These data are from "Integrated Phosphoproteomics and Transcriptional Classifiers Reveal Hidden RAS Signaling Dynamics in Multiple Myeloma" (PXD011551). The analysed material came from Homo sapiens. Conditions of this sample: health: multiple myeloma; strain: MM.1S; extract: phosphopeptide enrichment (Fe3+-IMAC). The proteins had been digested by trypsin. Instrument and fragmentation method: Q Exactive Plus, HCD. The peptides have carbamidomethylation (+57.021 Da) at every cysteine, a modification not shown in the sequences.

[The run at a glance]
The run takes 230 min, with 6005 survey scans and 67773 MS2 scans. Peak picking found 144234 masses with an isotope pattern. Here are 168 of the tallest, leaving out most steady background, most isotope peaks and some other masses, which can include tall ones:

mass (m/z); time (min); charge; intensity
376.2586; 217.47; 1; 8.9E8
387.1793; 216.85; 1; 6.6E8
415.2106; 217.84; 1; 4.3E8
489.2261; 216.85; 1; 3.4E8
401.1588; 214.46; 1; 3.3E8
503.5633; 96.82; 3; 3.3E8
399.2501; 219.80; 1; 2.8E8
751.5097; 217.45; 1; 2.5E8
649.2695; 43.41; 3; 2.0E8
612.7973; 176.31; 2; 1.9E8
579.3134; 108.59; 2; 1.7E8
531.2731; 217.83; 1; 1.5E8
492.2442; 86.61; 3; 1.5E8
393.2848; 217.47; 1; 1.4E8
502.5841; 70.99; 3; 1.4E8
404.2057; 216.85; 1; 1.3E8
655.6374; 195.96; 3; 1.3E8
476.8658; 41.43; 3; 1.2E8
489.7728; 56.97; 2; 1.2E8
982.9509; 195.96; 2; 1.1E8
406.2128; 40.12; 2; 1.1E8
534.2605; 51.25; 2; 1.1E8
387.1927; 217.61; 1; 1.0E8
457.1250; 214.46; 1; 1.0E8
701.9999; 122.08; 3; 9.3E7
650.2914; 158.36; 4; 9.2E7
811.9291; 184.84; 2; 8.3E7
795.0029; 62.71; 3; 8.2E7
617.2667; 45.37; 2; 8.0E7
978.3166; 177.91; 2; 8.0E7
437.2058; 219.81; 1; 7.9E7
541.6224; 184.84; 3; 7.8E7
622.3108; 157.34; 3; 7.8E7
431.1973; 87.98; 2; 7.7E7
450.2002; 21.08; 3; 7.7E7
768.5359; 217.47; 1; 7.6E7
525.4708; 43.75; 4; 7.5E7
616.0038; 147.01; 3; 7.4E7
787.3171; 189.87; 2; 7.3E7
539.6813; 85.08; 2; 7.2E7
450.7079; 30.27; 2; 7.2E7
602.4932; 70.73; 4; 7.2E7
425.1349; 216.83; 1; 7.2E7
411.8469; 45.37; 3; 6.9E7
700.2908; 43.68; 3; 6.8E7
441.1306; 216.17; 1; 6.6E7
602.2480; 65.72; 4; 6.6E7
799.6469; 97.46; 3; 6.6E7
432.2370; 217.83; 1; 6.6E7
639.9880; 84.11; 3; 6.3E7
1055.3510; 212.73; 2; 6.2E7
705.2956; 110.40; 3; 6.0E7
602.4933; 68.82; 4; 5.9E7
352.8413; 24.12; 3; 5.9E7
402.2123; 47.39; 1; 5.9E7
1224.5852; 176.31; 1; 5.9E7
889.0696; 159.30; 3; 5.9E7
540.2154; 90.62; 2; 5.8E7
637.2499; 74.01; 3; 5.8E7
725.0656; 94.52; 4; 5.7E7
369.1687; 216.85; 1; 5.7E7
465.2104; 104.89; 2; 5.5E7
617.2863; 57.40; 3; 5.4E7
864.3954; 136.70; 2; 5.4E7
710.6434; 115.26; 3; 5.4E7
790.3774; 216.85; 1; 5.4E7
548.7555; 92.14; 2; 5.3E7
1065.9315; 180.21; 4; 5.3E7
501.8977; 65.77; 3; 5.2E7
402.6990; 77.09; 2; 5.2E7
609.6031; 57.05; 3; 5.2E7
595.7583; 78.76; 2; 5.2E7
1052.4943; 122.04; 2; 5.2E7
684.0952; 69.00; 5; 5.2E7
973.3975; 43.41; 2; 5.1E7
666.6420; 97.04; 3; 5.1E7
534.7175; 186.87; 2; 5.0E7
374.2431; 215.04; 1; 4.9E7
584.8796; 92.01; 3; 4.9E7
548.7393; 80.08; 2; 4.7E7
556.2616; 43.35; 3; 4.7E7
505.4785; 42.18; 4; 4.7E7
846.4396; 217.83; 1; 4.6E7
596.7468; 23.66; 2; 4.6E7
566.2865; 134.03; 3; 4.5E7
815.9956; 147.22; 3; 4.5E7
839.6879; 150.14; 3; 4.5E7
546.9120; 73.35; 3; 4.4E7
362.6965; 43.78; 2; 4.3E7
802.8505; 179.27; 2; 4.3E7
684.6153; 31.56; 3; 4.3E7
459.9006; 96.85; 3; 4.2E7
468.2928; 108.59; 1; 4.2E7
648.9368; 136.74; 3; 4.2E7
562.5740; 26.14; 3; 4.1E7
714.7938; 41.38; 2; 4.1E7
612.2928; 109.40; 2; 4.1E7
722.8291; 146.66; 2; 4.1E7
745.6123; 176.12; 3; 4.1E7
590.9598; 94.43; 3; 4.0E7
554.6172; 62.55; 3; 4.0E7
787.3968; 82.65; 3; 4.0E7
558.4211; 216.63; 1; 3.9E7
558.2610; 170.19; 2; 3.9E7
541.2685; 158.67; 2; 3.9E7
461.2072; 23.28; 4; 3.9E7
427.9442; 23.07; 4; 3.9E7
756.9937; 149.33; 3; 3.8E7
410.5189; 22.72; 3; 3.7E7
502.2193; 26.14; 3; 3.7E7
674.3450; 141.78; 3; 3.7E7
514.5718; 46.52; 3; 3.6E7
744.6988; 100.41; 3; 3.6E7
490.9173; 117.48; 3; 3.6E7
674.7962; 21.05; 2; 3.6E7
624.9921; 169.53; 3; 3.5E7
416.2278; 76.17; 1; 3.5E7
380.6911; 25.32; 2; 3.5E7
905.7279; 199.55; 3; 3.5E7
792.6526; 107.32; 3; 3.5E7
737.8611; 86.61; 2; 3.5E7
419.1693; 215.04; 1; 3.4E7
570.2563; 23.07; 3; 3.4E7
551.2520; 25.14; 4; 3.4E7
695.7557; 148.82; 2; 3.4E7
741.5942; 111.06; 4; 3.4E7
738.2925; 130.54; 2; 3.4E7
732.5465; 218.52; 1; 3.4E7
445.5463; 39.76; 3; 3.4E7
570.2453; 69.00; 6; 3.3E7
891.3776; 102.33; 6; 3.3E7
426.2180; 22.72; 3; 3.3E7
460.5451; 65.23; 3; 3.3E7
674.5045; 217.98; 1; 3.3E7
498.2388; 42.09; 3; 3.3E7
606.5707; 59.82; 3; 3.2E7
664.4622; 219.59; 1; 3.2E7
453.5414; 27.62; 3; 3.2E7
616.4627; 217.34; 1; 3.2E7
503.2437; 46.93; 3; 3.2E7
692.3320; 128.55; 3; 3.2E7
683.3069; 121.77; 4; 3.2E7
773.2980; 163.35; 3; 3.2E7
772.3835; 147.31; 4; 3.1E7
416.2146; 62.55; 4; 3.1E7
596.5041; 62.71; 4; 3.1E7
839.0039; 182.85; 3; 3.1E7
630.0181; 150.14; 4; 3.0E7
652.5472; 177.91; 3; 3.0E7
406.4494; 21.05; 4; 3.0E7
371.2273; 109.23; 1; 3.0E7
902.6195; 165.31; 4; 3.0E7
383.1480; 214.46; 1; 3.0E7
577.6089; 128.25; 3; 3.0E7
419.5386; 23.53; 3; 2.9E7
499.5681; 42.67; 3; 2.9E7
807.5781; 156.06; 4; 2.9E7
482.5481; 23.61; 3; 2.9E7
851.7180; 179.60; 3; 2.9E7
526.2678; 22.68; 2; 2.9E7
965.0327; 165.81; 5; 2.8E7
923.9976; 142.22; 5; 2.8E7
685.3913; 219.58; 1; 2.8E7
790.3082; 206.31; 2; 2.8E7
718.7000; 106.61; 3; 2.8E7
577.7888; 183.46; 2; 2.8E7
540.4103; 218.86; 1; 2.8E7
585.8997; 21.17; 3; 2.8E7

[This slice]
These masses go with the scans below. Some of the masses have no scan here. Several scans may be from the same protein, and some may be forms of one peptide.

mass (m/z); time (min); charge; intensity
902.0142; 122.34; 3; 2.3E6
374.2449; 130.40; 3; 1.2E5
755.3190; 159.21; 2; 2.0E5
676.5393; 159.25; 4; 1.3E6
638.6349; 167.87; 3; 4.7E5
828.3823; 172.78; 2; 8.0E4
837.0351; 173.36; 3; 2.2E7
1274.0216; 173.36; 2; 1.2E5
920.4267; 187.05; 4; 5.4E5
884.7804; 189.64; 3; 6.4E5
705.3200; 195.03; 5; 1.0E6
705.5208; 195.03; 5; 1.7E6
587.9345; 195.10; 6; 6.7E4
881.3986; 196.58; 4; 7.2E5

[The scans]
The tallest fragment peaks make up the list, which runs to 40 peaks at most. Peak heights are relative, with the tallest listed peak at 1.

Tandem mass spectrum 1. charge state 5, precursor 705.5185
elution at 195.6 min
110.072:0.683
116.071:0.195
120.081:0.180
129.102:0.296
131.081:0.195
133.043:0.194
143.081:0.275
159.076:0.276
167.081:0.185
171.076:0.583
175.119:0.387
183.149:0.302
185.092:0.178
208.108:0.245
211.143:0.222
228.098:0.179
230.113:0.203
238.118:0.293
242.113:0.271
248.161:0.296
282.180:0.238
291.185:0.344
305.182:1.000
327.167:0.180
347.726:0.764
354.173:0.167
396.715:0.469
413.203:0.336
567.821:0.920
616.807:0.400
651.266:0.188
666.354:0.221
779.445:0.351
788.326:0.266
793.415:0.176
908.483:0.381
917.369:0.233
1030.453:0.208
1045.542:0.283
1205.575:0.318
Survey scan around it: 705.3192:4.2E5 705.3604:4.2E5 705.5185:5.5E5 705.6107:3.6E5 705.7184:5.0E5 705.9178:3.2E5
Best candidate: S[Phospho]TAPSAAASASASAAASSPAGGGAEALELLEHCGVCR picked at isotope +1
Assignment confidence: very weak
Other contenders: STAPSAAASASASAAASS[Phospho]PAGGGAEALELLEHCGVCR picked at isotope +1 [very weak]
Positional isomers that this scan does not fully resolve.
Assigned peaks (best match):
110.072:0.683 [immonium H]
116.071:0.195 [n/a]
120.081:0.180 [n/a]
129.102:0.296 [n/a]
131.081:0.195 [n/a]
133.043:0.194 [immonium C(cam)]
143.081:0.275 [n/a]
159.076:0.276 [n/a]
167.081:0.185 [n/a]
171.076:0.583 [b2-H3PO4]
175.119:0.387 [y1]
183.149:0.302 [n/a]
185.092:0.178 [n/a]
208.108:0.245 [n/a]
211.143:0.222 [n/a]
228.098:0.179 [n/a]
230.113:0.203 [int(SAA)]
238.118:0.293 [n/a]
242.113:0.271 [b3-H3PO4]
248.161:0.296 [n/a]
282.180:0.238 [n/a]
291.185:0.344 [n/a]
305.182:1.000 [n/a]
327.167:0.180 [int(APSA)]
347.726:0.764 [n/a]
354.173:0.167 [n/a]
396.715:0.469 [n/a]
413.203:0.336 [n/a]
567.821:0.920 [n/a]
616.807:0.400 [n/a]
651.266:0.188 [y5]
666.354:0.221 [n/a]
779.445:0.351 [n/a]
788.326:0.266 [y6]
793.415:0.176 [n/a]
908.483:0.381 [n/a]
917.369:0.233 [y7]
1030.453:0.208 [y8]
1045.542:0.283 [n/a]
1205.575:0.318 [n/a]

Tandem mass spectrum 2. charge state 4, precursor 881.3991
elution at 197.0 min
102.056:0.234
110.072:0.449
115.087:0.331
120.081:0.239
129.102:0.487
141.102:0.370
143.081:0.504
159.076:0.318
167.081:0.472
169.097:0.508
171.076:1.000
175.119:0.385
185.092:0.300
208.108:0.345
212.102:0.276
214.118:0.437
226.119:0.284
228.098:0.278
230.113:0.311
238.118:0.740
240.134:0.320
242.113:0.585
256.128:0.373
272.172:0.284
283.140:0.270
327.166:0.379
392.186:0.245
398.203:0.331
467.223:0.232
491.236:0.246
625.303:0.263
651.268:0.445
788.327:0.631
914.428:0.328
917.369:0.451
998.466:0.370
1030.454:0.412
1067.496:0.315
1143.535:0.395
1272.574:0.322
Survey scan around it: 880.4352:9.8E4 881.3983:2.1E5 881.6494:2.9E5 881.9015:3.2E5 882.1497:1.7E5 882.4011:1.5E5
Best candidate: STAPSAAASASASAAASS[Phospho]PAGGGAEALELLEHCGVCR
Assignment confidence: very weak
Other contenders: S[Phospho]TAPSAAASASASAAASSPAGGGAEALELLEHCGVCR [very weak]; ST[Phospho]APSAAASASASAAASSPAGGGAEALELLEHCGVCR [very weak]; STAPSAAAS[Phospho]ASASAAASSPAGGGAEALELLEHCGVCR [very weak]
Positional isomers that this scan does not fully resolve.
Assigned peaks (best match):
102.056:0.234 [immonium E]
110.072:0.449 [immonium H]
115.087:0.331 [n/a]
120.081:0.239 [n/a]
129.102:0.487 [n/a]
141.102:0.370 [n/a]
143.081:0.504 [n/a]
159.076:0.318 [n/a]
167.081:0.472 [n/a]
169.097:0.508 [n/a]
171.076:1.000 [b2-H2O]
175.119:0.385 [y1]
185.092:0.300 [n/a]
208.108:0.345 [n/a]
212.102:0.276 [int(SAA-H2O)]
214.118:0.437 [int(AAA)]
226.119:0.284 [int(PAG)]
228.098:0.278 [n/a]
230.113:0.311 [int(SAA)]
238.118:0.740 [int(APS-H2O)]
240.134:0.320 [n/a]
242.113:0.585 [b3-H2O]
256.128:0.373 [int(APS)]
272.172:0.284 [n/a]
283.140:0.270 [int(PAGG)]
327.166:0.379 [int(APSA)]
392.186:0.245 [n/a]
398.203:0.331 [int(PSAAA)]
467.223:0.232 [n/a]
491.236:0.246 [y4]
625.303:0.263 [n/a]
651.268:0.445 [y5]
788.327:0.631 [y6]
914.428:0.328 [y17++]
917.369:0.451 [y7]
998.466:0.370 [y19++]
1030.454:0.412 [y8]
1067.496:0.315 [n/a]
1143.535:0.395 [y9]
1272.574:0.322 [y10]

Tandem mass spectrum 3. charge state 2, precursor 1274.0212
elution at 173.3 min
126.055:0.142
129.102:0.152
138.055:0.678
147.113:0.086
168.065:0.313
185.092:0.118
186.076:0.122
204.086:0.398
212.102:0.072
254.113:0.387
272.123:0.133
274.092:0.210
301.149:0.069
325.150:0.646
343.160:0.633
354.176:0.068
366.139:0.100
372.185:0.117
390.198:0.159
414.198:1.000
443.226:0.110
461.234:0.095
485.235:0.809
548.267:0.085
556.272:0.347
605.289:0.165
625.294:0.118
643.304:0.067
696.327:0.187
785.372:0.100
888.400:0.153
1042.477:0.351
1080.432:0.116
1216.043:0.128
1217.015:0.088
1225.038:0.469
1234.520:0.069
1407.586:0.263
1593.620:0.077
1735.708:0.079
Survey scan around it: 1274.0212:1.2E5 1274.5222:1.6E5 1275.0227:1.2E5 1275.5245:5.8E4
Best candidate: AASAAAAS[Phospho]AAAASAASGS[Phospho]PGPGEGSAGGEK
Assignment confidence: very weak
Other contenders: AASAAAASAAAAS[Phospho]AASGS[Phospho]PGPGEGSAGGEK [very weak]; AASAAAASAAAASAAS[Phospho]GS[Phospho]PGPGEGSAGGEK [very weak]; AASAAAAS[Phospho]AAAASAAS[Phospho]GSPGPGEGSAGGEK [very weak]
Positional isomers that this scan does not fully resolve.
Assigned peaks (best match):
126.055:0.142 [n/a]
129.102:0.152 [y1-H2O]
138.055:0.678 [n/a]
147.113:0.086 [y1]
168.065:0.313 [n/a]
185.092:0.118 [n/a]
186.076:0.122 [n/a]
204.086:0.398 [n/a]
212.102:0.072 [b3-H2O]
254.113:0.387 [n/a]
272.123:0.133 [n/a]
274.092:0.210 [n/a]
301.149:0.069 [b4]
325.150:0.646 [n/a]
343.160:0.633 [n/a]
354.176:0.068 [b5-H2O]
366.139:0.100 [n/a]
372.185:0.117 [b5]
390.198:0.159 [y4]
414.198:1.000 [n/a]
443.226:0.110 [b6]
461.234:0.095 [y5]
485.235:0.809 [n/a]
548.267:0.085 [y6]
556.272:0.347 [n/a]
605.289:0.165 [y7]
625.294:0.118 [n/a]
643.304:0.067 [n/a]
696.327:0.187 [n/a]
785.372:0.100 [n/a]
888.400:0.153 [y10]
1042.477:0.351 [y12]
1080.432:0.116 [n/a]
1216.043:0.128 [n/a]
1217.015:0.088 [n/a]
1225.038:0.469 [precursor-H3PO4++]
1234.520:0.069 [n/a]
1407.586:0.263 [b18-H3PO4]
1593.620:0.077 [n/a]
1735.708:0.079 [n/a]

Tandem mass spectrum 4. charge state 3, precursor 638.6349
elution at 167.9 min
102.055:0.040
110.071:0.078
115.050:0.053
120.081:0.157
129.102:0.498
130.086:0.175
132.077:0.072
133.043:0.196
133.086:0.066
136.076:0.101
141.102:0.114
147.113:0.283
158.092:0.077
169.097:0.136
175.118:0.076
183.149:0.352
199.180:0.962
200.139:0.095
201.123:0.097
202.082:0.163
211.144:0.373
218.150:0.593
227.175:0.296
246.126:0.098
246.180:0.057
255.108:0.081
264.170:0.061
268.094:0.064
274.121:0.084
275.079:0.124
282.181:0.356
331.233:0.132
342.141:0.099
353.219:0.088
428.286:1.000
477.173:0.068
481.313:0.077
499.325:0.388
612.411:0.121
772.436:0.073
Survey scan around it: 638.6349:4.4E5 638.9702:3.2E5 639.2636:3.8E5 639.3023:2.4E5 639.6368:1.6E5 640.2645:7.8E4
Best candidate: IISNASCT[Phospho]TNCLAPLAK
Assignment confidence: very weak
Other contenders: IISNASCTT[Phospho]NCLAPLAK [very weak]; IISNAS[Phospho]CTTNCLAPLAK [very weak]; IIS[Phospho]NASCTTNCLAPLAK [very weak]
Positional isomers that this scan does not fully resolve.
Assigned peaks (best match):
102.055:0.040 [n/a]
110.071:0.078 [n/a]
115.050:0.053 [n/a]
120.081:0.157 [n/a]
129.102:0.498 [y1-H2O]
130.086:0.175 [y1-NH3]
132.077:0.072 [n/a]
133.043:0.196 [immonium C(cam)]
133.086:0.066 [n/a]
136.076:0.101 [n/a]
141.102:0.114 [int(AP-CO)]
147.113:0.283 [y1]
158.092:0.077 [n/a]
169.097:0.136 [int(AP)]
175.118:0.076 [n/a]
183.149:0.352 [int(PL-CO)]
199.180:0.962 [a2]
200.139:0.095 [y2-H2O]
201.123:0.097 [y2-NH3]
202.082:0.163 [int(SN)]
211.144:0.373 [int(PL)]
218.150:0.593 [y2]
227.175:0.296 [b2]
246.126:0.098 [int(CL-CO)]
246.180:0.057 [n/a]
255.108:0.081 [n/a]
264.170:0.061 [n/a]
268.094:0.064 [n/a]
274.121:0.084 [int(CL)]
275.079:0.124 [int(NC)]
282.181:0.356 [int(LAP)]
331.233:0.132 [y3]
342.141:0.099 [n/a]
353.219:0.088 [int(APLA)]
428.286:1.000 [y4]
477.173:0.068 [n/a]
481.313:0.077 [n/a]
499.325:0.388 [y5]
612.411:0.121 [y6]
772.436:0.073 [y7]

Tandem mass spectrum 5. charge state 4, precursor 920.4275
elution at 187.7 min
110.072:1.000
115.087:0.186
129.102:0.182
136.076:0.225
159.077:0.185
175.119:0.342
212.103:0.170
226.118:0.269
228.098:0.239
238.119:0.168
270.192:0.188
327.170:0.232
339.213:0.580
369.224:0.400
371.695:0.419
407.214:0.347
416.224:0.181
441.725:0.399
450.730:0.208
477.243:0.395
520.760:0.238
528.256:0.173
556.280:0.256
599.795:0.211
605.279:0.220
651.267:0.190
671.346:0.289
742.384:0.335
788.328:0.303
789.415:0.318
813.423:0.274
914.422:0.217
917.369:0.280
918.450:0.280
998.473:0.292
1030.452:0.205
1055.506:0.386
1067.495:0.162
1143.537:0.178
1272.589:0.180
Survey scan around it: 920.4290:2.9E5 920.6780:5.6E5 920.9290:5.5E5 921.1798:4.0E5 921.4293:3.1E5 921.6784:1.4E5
Best candidate: RSTAPSAAAS[Phospho]ASASAAASSPAGGGAEALELLEHCGVCR
Assignment confidence: moderate
Other contenders: RSTAPSAAASAS[Phospho]ASAAASSPAGGGAEALELLEHCGVCR [very weak]
Positional isomers that this scan does not fully resolve.
Assigned peaks (best match):
110.072:1.000 [immonium H]
115.087:0.186 [n/a]
129.102:0.182 [n/a]
136.076:0.225 [n/a]
159.077:0.185 [int(SA)]
175.119:0.342 [y1]
212.103:0.170 [n/a]
226.118:0.269 [int(PAG)]
228.098:0.239 [n/a]
238.119:0.168 [n/a]
270.192:0.188 [n/a]
327.170:0.232 [b7-H2O++]
339.213:0.580 [n/a]
369.224:0.400 [n/a]
371.695:0.419 [b8++]
407.214:0.347 [b9++]
416.224:0.181 [b4]
441.725:0.399 [b10-H3PO4++]
450.730:0.208 [n/a]
477.243:0.395 [b11-H3PO4++]
520.760:0.238 [b12-H3PO4++]
528.256:0.173 [n/a]
556.280:0.256 [b13-H3PO4++]
599.795:0.211 [b14-H3PO4++]
605.279:0.220 [n/a]
651.267:0.190 [y5]
671.346:0.289 [b7]
742.384:0.335 [b8]
788.328:0.303 [y6]
789.415:0.318 [n/a]
813.423:0.274 [b9]
914.422:0.217 [y17++]
917.369:0.280 [y7]
918.450:0.280 [n/a]
998.473:0.292 [y19++]
1030.452:0.205 [y8]
1055.506:0.386 [n/a]
1067.495:0.162 [n/a]
1143.537:0.178 [y9]
1272.589:0.180 [y10]

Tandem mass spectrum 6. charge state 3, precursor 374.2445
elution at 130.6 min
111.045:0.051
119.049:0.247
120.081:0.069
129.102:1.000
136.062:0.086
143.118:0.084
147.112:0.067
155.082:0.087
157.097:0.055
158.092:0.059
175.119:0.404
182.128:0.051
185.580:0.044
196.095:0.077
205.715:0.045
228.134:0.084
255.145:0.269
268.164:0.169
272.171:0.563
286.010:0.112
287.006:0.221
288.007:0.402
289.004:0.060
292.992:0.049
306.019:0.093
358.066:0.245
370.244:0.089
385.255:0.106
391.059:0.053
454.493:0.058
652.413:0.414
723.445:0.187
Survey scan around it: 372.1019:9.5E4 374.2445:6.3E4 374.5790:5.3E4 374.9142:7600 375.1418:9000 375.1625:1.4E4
Best candidate: VGLKAPGIIPR
Assignment confidence: very strong
Assigned peaks:
111.045:0.051 [n/a]
119.049:0.247 [n/a]
120.081:0.069 [n/a]
129.102:1.000 [a2]
136.062:0.086 [n/a]
143.118:0.084 [n/a]
147.112:0.067 [n/a]
155.082:0.087 [int(PG)]
157.097:0.055 [b2]
158.092:0.059 [y1-NH3]
175.119:0.404 [y1]
182.128:0.051 [n/a]
185.580:0.044 [n/a]
196.095:0.077 [n/a]
205.715:0.045 [n/a]
228.134:0.084 [n/a]
255.145:0.269 [y2-NH3]
268.164:0.169 [int(PGI)]
272.171:0.563 [y2]
286.010:0.112 [n/a]
287.006:0.221 [n/a]
288.007:0.402 [n/a]
289.004:0.060 [n/a]
292.992:0.049 [n/a]
306.019:0.093 [n/a]
358.066:0.245 [n/a]
370.244:0.089 [int(GLKA)]
385.255:0.106 [y3]
391.059:0.053 [n/a]
454.493:0.058 [n/a]
652.413:0.414 [y6]
723.445:0.187 [y7]

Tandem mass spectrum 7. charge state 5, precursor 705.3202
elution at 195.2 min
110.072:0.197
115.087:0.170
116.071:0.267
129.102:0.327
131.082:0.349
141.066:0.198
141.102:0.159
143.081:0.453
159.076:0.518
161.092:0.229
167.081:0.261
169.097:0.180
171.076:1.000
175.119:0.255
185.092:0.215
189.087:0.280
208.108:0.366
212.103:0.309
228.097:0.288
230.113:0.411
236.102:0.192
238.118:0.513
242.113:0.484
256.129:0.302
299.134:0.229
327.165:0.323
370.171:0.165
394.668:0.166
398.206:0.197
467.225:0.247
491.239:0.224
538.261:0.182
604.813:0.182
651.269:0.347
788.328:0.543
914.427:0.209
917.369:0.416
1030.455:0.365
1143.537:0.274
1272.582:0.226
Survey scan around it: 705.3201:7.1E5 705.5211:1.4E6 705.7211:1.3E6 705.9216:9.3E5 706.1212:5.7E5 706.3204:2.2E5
Best candidate: STAPSAAASASASAAASS[Phospho]PAGGGAEALELLEHCGVCR
Assignment confidence: very weak
Other contenders: STAPSAAASASASAAAS[Phospho]SPAGGGAEALELLEHCGVCR [very weak]; STAPSAAAS[Phospho]ASASAAASSPAGGGAEALELLEHCGVCR [very weak]; STAPSAAASAS[Phospho]ASAAASSPAGGGAEALELLEHCGVCR [very weak]
Positional isomers that this scan does not fully resolve.
Assigned peaks (best match):
110.072:0.197 [immonium H]
115.087:0.170 [int(AA-CO)]
116.071:0.267 [n/a]
129.102:0.327 [n/a]
131.082:0.349 [int(SA-CO)]
141.066:0.198 [int(SA-H2O)]
141.102:0.159 [int(AP-CO)]
143.081:0.453 [int(AA)]
159.076:0.518 [int(SA)]
161.092:0.229 [a2]
167.081:0.261 [int(PS-H2O)]
169.097:0.180 [int(AP)]
171.076:1.000 [b2-H2O]
175.119:0.255 [y1]
185.092:0.215 [int(PS)]
189.087:0.280 [b2]
208.108:0.366 [n/a]
212.103:0.309 [int(SAA-H2O)]
228.097:0.288 [n/a]
230.113:0.411 [int(SAA)]
236.102:0.192 [n/a]
238.118:0.513 [int(APS-H2O)]
242.113:0.484 [b3-H2O]
256.129:0.302 [int(APS)]
299.134:0.229 [n/a]
327.165:0.323 [int(APSA)]
370.171:0.165 [n/a]
394.668:0.166 [y6++]
398.206:0.197 [int(PSAAA)]
467.225:0.247 [n/a]
491.239:0.224 [y4]
538.261:0.182 [n/a]
604.813:0.182 [n/a]
651.269:0.347 [y5]
788.328:0.543 [y6]
914.427:0.209 [y17++]
917.369:0.416 [y7]
1030.455:0.365 [y8]
1143.537:0.274 [y9]
1272.582:0.226 [y10]

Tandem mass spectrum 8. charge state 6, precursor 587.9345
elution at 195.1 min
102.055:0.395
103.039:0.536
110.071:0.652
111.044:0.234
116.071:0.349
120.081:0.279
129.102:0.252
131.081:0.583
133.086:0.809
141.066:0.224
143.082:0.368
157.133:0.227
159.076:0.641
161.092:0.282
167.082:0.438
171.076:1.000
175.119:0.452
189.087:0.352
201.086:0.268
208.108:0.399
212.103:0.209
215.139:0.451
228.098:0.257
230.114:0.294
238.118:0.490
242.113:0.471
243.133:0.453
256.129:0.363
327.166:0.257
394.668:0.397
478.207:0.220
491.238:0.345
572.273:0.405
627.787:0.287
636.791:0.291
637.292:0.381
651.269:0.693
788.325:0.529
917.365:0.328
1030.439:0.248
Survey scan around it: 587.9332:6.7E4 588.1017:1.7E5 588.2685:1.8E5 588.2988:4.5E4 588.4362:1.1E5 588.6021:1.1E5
Best candidate: STAPSAAASASASAAASS[Phospho]PAGGGAEALELLEHCGVCR
Assignment confidence: very weak
Other contenders: STAPSAAAS[Phospho]ASASAAASSPAGGGAEALELLEHCGVCR [very weak]; STAPSAAASASASAAAS[Phospho]SPAGGGAEALELLEHCGVCR [very weak]; STAPSAAASAS[Phospho]ASAAASSPAGGGAEALELLEHCGVCR [very weak]
Positional isomers that this scan does not fully resolve.
Assigned peaks (best match):
102.055:0.395 [immonium E]
103.039:0.536 [n/a]
110.071:0.652 [immonium H]
111.044:0.234 [n/a]
116.071:0.349 [n/a]
120.081:0.279 [n/a]
129.102:0.252 [n/a]
131.081:0.583 [int(SA-CO)]
133.086:0.809 [n/a]
141.066:0.224 [int(SA-H2O)]
143.082:0.368 [int(AA)]
157.133:0.227 [n/a]
159.076:0.641 [int(SA)]
161.092:0.282 [a2]
167.082:0.438 [n/a]
171.076:1.000 [b2-H2O]
175.119:0.452 [y1]
189.087:0.352 [b2]
201.086:0.268 [int(AE)]
208.108:0.399 [n/a]
212.103:0.209 [int(SAA-H2O)]
215.139:0.451 [int(LE-CO)]
228.098:0.257 [n/a]
230.114:0.294 [int(SAA)]
238.118:0.490 [int(APS-H2O)]
242.113:0.471 [b3-H2O]
243.133:0.453 [int(LE)]
256.129:0.363 [int(APS)]
327.166:0.257 [int(APSA)]
394.668:0.397 [y6++]
478.207:0.220 [n/a]
491.238:0.345 [y4]
572.273:0.405 [y9++]
627.787:0.287 [y10-H2O++]
636.791:0.291 [y10++]
637.292:0.381 [y10++ iso1]
651.269:0.693 [y5]
788.325:0.529 [y6]
917.365:0.328 [y7]
1030.439:0.248 [n/a]

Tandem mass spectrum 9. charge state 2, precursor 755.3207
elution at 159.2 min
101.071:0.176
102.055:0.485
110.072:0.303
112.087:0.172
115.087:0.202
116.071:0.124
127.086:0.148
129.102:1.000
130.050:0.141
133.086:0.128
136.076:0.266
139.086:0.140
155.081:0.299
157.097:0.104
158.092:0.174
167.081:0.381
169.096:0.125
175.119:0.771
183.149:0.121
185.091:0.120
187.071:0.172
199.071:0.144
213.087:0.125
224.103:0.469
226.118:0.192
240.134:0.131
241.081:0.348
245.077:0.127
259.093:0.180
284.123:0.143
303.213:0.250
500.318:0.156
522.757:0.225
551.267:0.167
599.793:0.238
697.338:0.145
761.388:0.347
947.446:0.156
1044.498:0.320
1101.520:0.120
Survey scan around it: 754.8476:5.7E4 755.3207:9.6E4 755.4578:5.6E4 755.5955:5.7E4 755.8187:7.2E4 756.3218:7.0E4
Best candidate: SGS[Phospho]PGPGEGSAGGEKR
Assignment confidence: weak
Other contenders: S[Phospho]GSPGPGEGSAGGEKR [weak]
Positional isomers that this scan does not fully resolve.
Assigned peaks (best match):
101.071:0.176 [n/a]
102.055:0.485 [immonium E]
110.072:0.303 [n/a]
112.087:0.172 [immonium R-NH3]
115.087:0.202 [n/a]
116.071:0.124 [n/a]
127.086:0.148 [n/a]
129.102:1.000 [n/a]
130.050:0.141 [n/a]
133.086:0.128 [n/a]
136.076:0.266 [n/a]
139.086:0.140 [n/a]
155.081:0.299 [n/a]
157.097:0.104 [n/a]
158.092:0.174 [y1-NH3]
167.081:0.381 [n/a]
169.096:0.125 [n/a]
175.119:0.771 [y1]
183.149:0.121 [n/a]
185.091:0.120 [n/a]
187.071:0.172 [n/a]
199.071:0.144 [n/a]
213.087:0.125 [n/a]
224.103:0.469 [n/a]
226.118:0.192 [n/a]
240.134:0.131 [n/a]
241.081:0.348 [n/a]
245.077:0.127 [n/a]
259.093:0.180 [n/a]
284.123:0.143 [int(PGE)]
303.213:0.250 [y2]
500.318:0.156 [n/a]
522.757:0.225 [y11++]
551.267:0.167 [y12++]
599.793:0.238 [y13++]
697.338:0.145 [n/a]
761.388:0.347 [y8]
947.446:0.156 [y10]
1044.498:0.320 [y11]
1101.520:0.120 [y12]

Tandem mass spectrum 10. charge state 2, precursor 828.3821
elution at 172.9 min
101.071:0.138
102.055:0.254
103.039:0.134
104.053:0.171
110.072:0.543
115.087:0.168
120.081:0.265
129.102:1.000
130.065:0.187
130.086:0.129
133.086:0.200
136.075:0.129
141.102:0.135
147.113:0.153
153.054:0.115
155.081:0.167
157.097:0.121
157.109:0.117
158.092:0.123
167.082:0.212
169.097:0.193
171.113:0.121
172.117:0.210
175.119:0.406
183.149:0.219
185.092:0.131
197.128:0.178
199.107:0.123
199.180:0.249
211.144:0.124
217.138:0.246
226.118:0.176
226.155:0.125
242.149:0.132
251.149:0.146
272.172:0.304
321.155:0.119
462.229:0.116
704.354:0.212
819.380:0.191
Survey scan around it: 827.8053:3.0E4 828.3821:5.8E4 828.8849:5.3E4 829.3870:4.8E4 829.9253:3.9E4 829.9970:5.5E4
Best candidate: ILGADT[Phospho]SVDLEETGR
Assignment confidence: weak
Other contenders: ILGADTS[Phospho]VDLEETGR [very weak]
Positional isomers that this scan does not fully resolve.
Assigned peaks (best match):
101.071:0.138 [n/a]
102.055:0.254 [immonium E]
103.039:0.134 [n/a]
104.053:0.171 [n/a]
110.072:0.543 [n/a]
115.087:0.168 [n/a]
120.081:0.265 [n/a]
129.102:1.000 [n/a]
130.065:0.187 [n/a]
130.086:0.129 [n/a]
133.086:0.200 [n/a]
136.075:0.129 [n/a]
141.102:0.135 [n/a]
147.113:0.153 [n/a]
153.054:0.115 [n/a]
155.081:0.167 [n/a]
157.097:0.121 [n/a]
157.109:0.117 [y1-H2O]
158.092:0.123 [y1-NH3]
167.082:0.212 [n/a]
169.097:0.193 [n/a]
171.113:0.121 [n/a]
172.117:0.210 [n/a]
175.119:0.406 [y1]
183.149:0.219 [n/a]
185.092:0.131 [n/a]
197.128:0.178 [n/a]
199.107:0.123 [n/a]
199.180:0.249 [a2]
211.144:0.124 [n/a]
217.138:0.246 [n/a]
226.118:0.176 [n/a]
226.155:0.125 [n/a]
242.149:0.132 [n/a]
251.149:0.146 [n/a]
272.172:0.304 [n/a]
321.155:0.119 [n/a]
462.229:0.116 [y4]
704.354:0.212 [y6]
819.380:0.191 [y7]

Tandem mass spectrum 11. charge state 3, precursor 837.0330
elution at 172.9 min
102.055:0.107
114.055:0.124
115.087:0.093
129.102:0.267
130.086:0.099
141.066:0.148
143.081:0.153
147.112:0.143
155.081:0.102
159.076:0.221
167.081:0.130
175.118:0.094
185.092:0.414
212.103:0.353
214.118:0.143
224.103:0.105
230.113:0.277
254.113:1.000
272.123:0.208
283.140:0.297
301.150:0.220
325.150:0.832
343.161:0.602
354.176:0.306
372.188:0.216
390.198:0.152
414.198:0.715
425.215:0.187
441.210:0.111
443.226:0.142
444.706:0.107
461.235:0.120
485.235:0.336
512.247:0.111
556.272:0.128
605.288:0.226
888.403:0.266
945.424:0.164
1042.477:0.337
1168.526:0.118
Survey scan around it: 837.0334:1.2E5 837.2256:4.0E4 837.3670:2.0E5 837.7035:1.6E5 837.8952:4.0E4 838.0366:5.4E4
Best candidate: [Acetyl]-AASAAAASAAAASAASGS[Phospho]PGPGEGSAGGEK
Assignment confidence: moderate
Other contenders: [Acetyl]-AASAAAASAAAASAAS[Phospho]GSPGPGEGSAGGEK [very weak]; [Acetyl]-AASAAAASAAAAS[Phospho]AASGSPGPGEGSAGGEK [very weak]; [Acetyl]-AASAAAAS[Phospho]AAAASAASGSPGPGEGSAGGEK [very weak]
Positional isomers that this scan does not fully resolve.
Assigned peaks (best match):
102.055:0.107 [immonium E]
114.055:0.124 [b1]
115.087:0.093 [int(AA-CO)]
129.102:0.267 [y1-H2O]
130.086:0.099 [y1-NH3]
141.066:0.148 [int(AS-H2O)]
143.081:0.153 [int(AA)]
147.112:0.143 [y1]
155.081:0.102 [int(PG)]
159.076:0.221 [int(AS)]
167.081:0.130 [b2-H2O]
175.118:0.094 [n/a]
185.092:0.414 [b2]
212.103:0.353 [int(GPG)]
214.118:0.143 [int(AAA)]
224.103:0.105 [n/a]
230.113:0.277 [int(ASA)]
254.113:1.000 [b3-H2O]
272.123:0.208 [b3]
283.140:0.297 [n/a]
301.150:0.220 [int(ASAA)]
325.150:0.832 [b4-H2O]
343.161:0.602 [b4]
354.176:0.306 [n/a]
372.188:0.216 [y4-H2O]
390.198:0.152 [y4]
414.198:0.715 [b5]
425.215:0.187 [n/a]
441.210:0.111 [n/a]
443.226:0.142 [y5-H2O]
444.706:0.107 [y10++]
461.235:0.120 [y5]
485.235:0.336 [b6]
512.247:0.111 [n/a]
556.272:0.128 [b7]
605.288:0.226 [y7]
888.403:0.266 [y10]
945.424:0.164 [y11]
1042.477:0.337 [y12]
1168.526:0.118 [y14-H3PO4]

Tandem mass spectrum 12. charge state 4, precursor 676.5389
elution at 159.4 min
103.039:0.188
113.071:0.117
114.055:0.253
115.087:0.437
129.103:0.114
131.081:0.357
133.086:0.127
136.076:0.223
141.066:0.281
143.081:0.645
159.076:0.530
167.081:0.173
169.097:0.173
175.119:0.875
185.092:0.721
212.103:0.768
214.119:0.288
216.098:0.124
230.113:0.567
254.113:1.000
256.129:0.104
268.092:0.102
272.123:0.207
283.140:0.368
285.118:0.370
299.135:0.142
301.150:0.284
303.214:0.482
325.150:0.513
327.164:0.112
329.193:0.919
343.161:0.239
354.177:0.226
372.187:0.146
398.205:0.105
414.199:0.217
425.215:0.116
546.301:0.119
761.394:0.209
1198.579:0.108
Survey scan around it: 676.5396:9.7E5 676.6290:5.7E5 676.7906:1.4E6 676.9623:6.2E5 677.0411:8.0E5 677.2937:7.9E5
Best candidate: AASAAAASAAAAS[Phospho]AASGS[Phospho]PGPGEGSAGGEKR
Assignment confidence: very weak
Other contenders: AASAAAASAAAASAAS[Phospho]GS[Phospho]PGPGEGSAGGEKR [very weak]; AASAAAAS[Phospho]AAAASAASGS[Phospho]PGPGEGSAGGEKR [very weak]; AASAAAASAAAAS[Phospho]AAS[Phospho]GSPGPGEGSAGGEKR [very weak]
Positional isomers that this scan does not fully resolve.
Assigned peaks (best match):
103.039:0.188 [n/a]
113.071:0.117 [n/a]
114.055:0.253 [n/a]
115.087:0.437 [a2]
129.103:0.114 [n/a]
131.081:0.357 [int(AS-CO)]
133.086:0.127 [n/a]
136.076:0.223 [n/a]
141.066:0.281 [int(AS-H2O)]
143.081:0.645 [b2]
159.076:0.530 [int(AS)]
167.081:0.173 [n/a]
169.097:0.173 [n/a]
175.119:0.875 [y1]
185.092:0.721 [n/a]
212.103:0.768 [b3-H2O]
214.119:0.288 [int(AAA)]
216.098:0.124 [int(ASG)]
230.113:0.567 [b3]
254.113:1.000 [n/a]
256.129:0.104 [n/a]
268.092:0.102 [n/a]
272.123:0.207 [n/a]
283.140:0.368 [b4-H2O]
285.118:0.370 [n/a]
299.135:0.142 [n/a]
301.150:0.284 [b4]
303.214:0.482 [y2]
325.150:0.513 [n/a]
327.164:0.112 [n/a]
329.193:0.919 [n/a]
343.161:0.239 [n/a]
354.177:0.226 [b5-H2O]
372.187:0.146 [b5]
398.205:0.105 [n/a]
414.199:0.217 [n/a]
425.215:0.116 [b6-H2O]
546.301:0.119 [y5]
761.394:0.209 [y8]
1198.579:0.108 [y13]

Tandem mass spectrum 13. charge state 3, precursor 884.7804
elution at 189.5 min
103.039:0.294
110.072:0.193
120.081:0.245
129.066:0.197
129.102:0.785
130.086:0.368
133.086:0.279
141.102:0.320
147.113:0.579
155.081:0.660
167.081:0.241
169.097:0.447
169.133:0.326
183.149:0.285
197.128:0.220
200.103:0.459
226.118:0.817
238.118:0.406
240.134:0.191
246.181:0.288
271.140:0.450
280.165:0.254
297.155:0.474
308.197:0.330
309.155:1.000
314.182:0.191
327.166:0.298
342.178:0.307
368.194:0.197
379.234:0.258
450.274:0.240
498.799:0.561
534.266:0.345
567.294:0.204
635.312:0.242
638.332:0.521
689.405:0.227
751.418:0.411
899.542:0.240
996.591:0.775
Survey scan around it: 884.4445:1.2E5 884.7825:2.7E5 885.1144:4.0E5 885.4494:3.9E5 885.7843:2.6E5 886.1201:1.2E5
Best candidate: GAAAAATGQPGTAPAGT[Phospho]PGAPPLAGMAIVK
Assignment confidence: moderate
Other contenders: GAAAAATGQPGT[Phospho]APAGTPGAPPLAGMAIVK [very weak]; GAAAAAT[Phospho]GQPGTAPAGTPGAPPLAGMAIVK [very weak]
Positional isomers that this scan does not fully resolve.
Assigned peaks (best match):
103.039:0.294 [n/a]
110.072:0.193 [n/a]
120.081:0.245 [n/a]
129.066:0.197 [b2]
129.102:0.785 [y1-H2O]
130.086:0.368 [y1-NH3]
133.086:0.279 [n/a]
141.102:0.320 [n/a]
147.113:0.579 [y1]
155.081:0.660 [n/a]
167.081:0.241 [n/a]
169.097:0.447 [n/a]
169.133:0.326 [n/a]
183.149:0.285 [n/a]
197.128:0.220 [n/a]
200.103:0.459 [b3]
226.118:0.817 [int(PAG)]
238.118:0.406 [n/a]
240.134:0.191 [int(APA)]
246.181:0.288 [y2]
271.140:0.450 [b4]
280.165:0.254 [n/a]
297.155:0.474 [int(APAG)]
308.197:0.330 [int(PPL)]
309.155:1.000 [n/a]
314.182:0.191 [a5]
327.166:0.298 [int(PGTA)]
342.178:0.307 [b5]
368.194:0.197 [n/a]
379.234:0.258 [int(APPL)]
450.274:0.240 [y9++]
498.799:0.561 [y10++]
534.266:0.345 [n/a]
567.294:0.204 [int(PPLAGM)]
635.312:0.242 [n/a]
638.332:0.521 [n/a]
689.405:0.227 [y7]
751.418:0.411 [n/a]
899.542:0.240 [y9]
996.591:0.775 [y10]

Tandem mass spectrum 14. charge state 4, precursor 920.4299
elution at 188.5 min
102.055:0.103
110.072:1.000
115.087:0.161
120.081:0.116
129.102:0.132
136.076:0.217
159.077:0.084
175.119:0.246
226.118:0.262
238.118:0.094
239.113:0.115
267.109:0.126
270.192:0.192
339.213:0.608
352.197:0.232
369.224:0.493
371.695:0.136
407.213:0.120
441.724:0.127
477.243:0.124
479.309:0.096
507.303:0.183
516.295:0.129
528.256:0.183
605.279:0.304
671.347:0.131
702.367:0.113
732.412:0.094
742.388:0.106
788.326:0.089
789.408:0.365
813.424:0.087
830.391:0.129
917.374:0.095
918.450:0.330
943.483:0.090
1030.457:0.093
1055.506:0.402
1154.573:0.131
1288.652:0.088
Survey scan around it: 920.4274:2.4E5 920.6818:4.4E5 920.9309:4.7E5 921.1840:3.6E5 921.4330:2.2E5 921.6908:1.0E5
Best candidate: RLS[Phospho]PAPQLGPSSDAHTSYYSESLVHESWFPPR
Assignment confidence: strong
Assigned peaks:
102.055:0.103 [immonium E]
110.072:1.000 [immonium H]
115.087:0.161 [n/a]
120.081:0.116 [immonium F]
129.102:0.132 [n/a]
136.076:0.217 [immonium Y]
159.077:0.084 [n/a]
175.119:0.246 [y1]
226.118:0.262 [int(PQ)]
238.118:0.094 [n/a]
239.113:0.115 [int(HT)]
267.109:0.126 [int(HE)]
270.192:0.192 [b2]
339.213:0.608 [b3-H3PO4]
352.197:0.232 [y3-NH3]
369.224:0.493 [y3]
371.695:0.136 [n/a]
407.213:0.120 [n/a]
441.724:0.127 [n/a]
477.243:0.124 [n/a]
479.309:0.096 [n/a]
507.303:0.183 [b5-H3PO4]
516.295:0.129 [y4]
528.256:0.183 [y8++]
605.279:0.304 [b5]
671.347:0.131 [n/a]
702.367:0.113 [y5]
732.412:0.094 [b7-H3PO4]
742.388:0.106 [n/a]
788.326:0.089 [n/a]
789.408:0.365 [y6]
813.424:0.087 [n/a]
830.391:0.129 [b7]
917.374:0.095 [n/a]
918.450:0.330 [y7]
943.483:0.090 [b8]
1030.457:0.093 [n/a]
1055.506:0.402 [y8]
1154.573:0.131 [y9]
1288.652:0.088 [b13-H3PO4]

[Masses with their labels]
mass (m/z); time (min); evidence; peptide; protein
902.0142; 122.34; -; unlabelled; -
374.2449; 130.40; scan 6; VGLKAPGIIPR; ATP5F1A
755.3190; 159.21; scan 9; SGS[Phospho]PGPGEGSAGGEKR (site uncertain); TRIM28
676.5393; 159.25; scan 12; AASAAAASAAAAS[Phospho]AASGS[Phospho]PGPGEGSAGGEKR (only a guess); TRIM28, if the peptide is right
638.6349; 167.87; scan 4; IISNASCT[Phospho]TNCLAPLAK (site uncertain); GAPDH
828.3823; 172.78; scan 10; ILGADT[Phospho]SVDLEETGR (site uncertain); ATP5F1A
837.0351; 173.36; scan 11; [Acetyl]-AASAAAASAAAASAASGS[Phospho]PGPGEGSAGGEK (site uncertain); TRIM28
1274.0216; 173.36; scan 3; AASAAAAS[Phospho]AAAASAASGS[Phospho]PGPGEGSAGGEK (only a guess); TRIM28, if the peptide is right
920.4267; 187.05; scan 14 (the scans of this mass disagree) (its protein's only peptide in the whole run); RLS[Phospho]PAPQLGPSSDAHTSYYSESLVHESWFPPR; SUN2 (rests on one peptide)
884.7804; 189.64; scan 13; GAAAAATGQPGTAPAGT[Phospho]PGAPPLAGMAIVK (site uncertain); TRIM28
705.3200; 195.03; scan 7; STAPSAAASASASAAASS[Phospho]PAGGGAEALELLEHCGVCR (only a guess); TRIM28, if the peptide is right
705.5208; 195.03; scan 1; S[Phospho]TAPSAAASASASAAASSPAGGGAEALELLEHCGVCR picked at isotope +1 (only a guess); TRIM28, if the peptide is right
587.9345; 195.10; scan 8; STAPSAAASASASAAASS[Phospho]PAGGGAEALELLEHCGVCR (only a guess); TRIM28, if the peptide is right
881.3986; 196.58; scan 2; STAPSAAASASASAAASS[Phospho]PAGGGAEALELLEHCGVCR (only a guess); TRIM28, if the peptide is right

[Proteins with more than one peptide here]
- Scans 5, 9, 11 and 13: 4 peptides of Transcription intermediary factor 1-beta (TRIM28, Q13263). These scans cover residues 2-69 and 525-554 of its 835 residues. Scans 1, 2, 3, 7, 8 and 12 may belong here too.
- Scans 6 and 10: 2 peptides of ATP synthase F(1) complex subunit alpha, mitochondrial (ATP5F1A, P25705). These scans cover residues 59-73 and 172-182 of its 553 residues.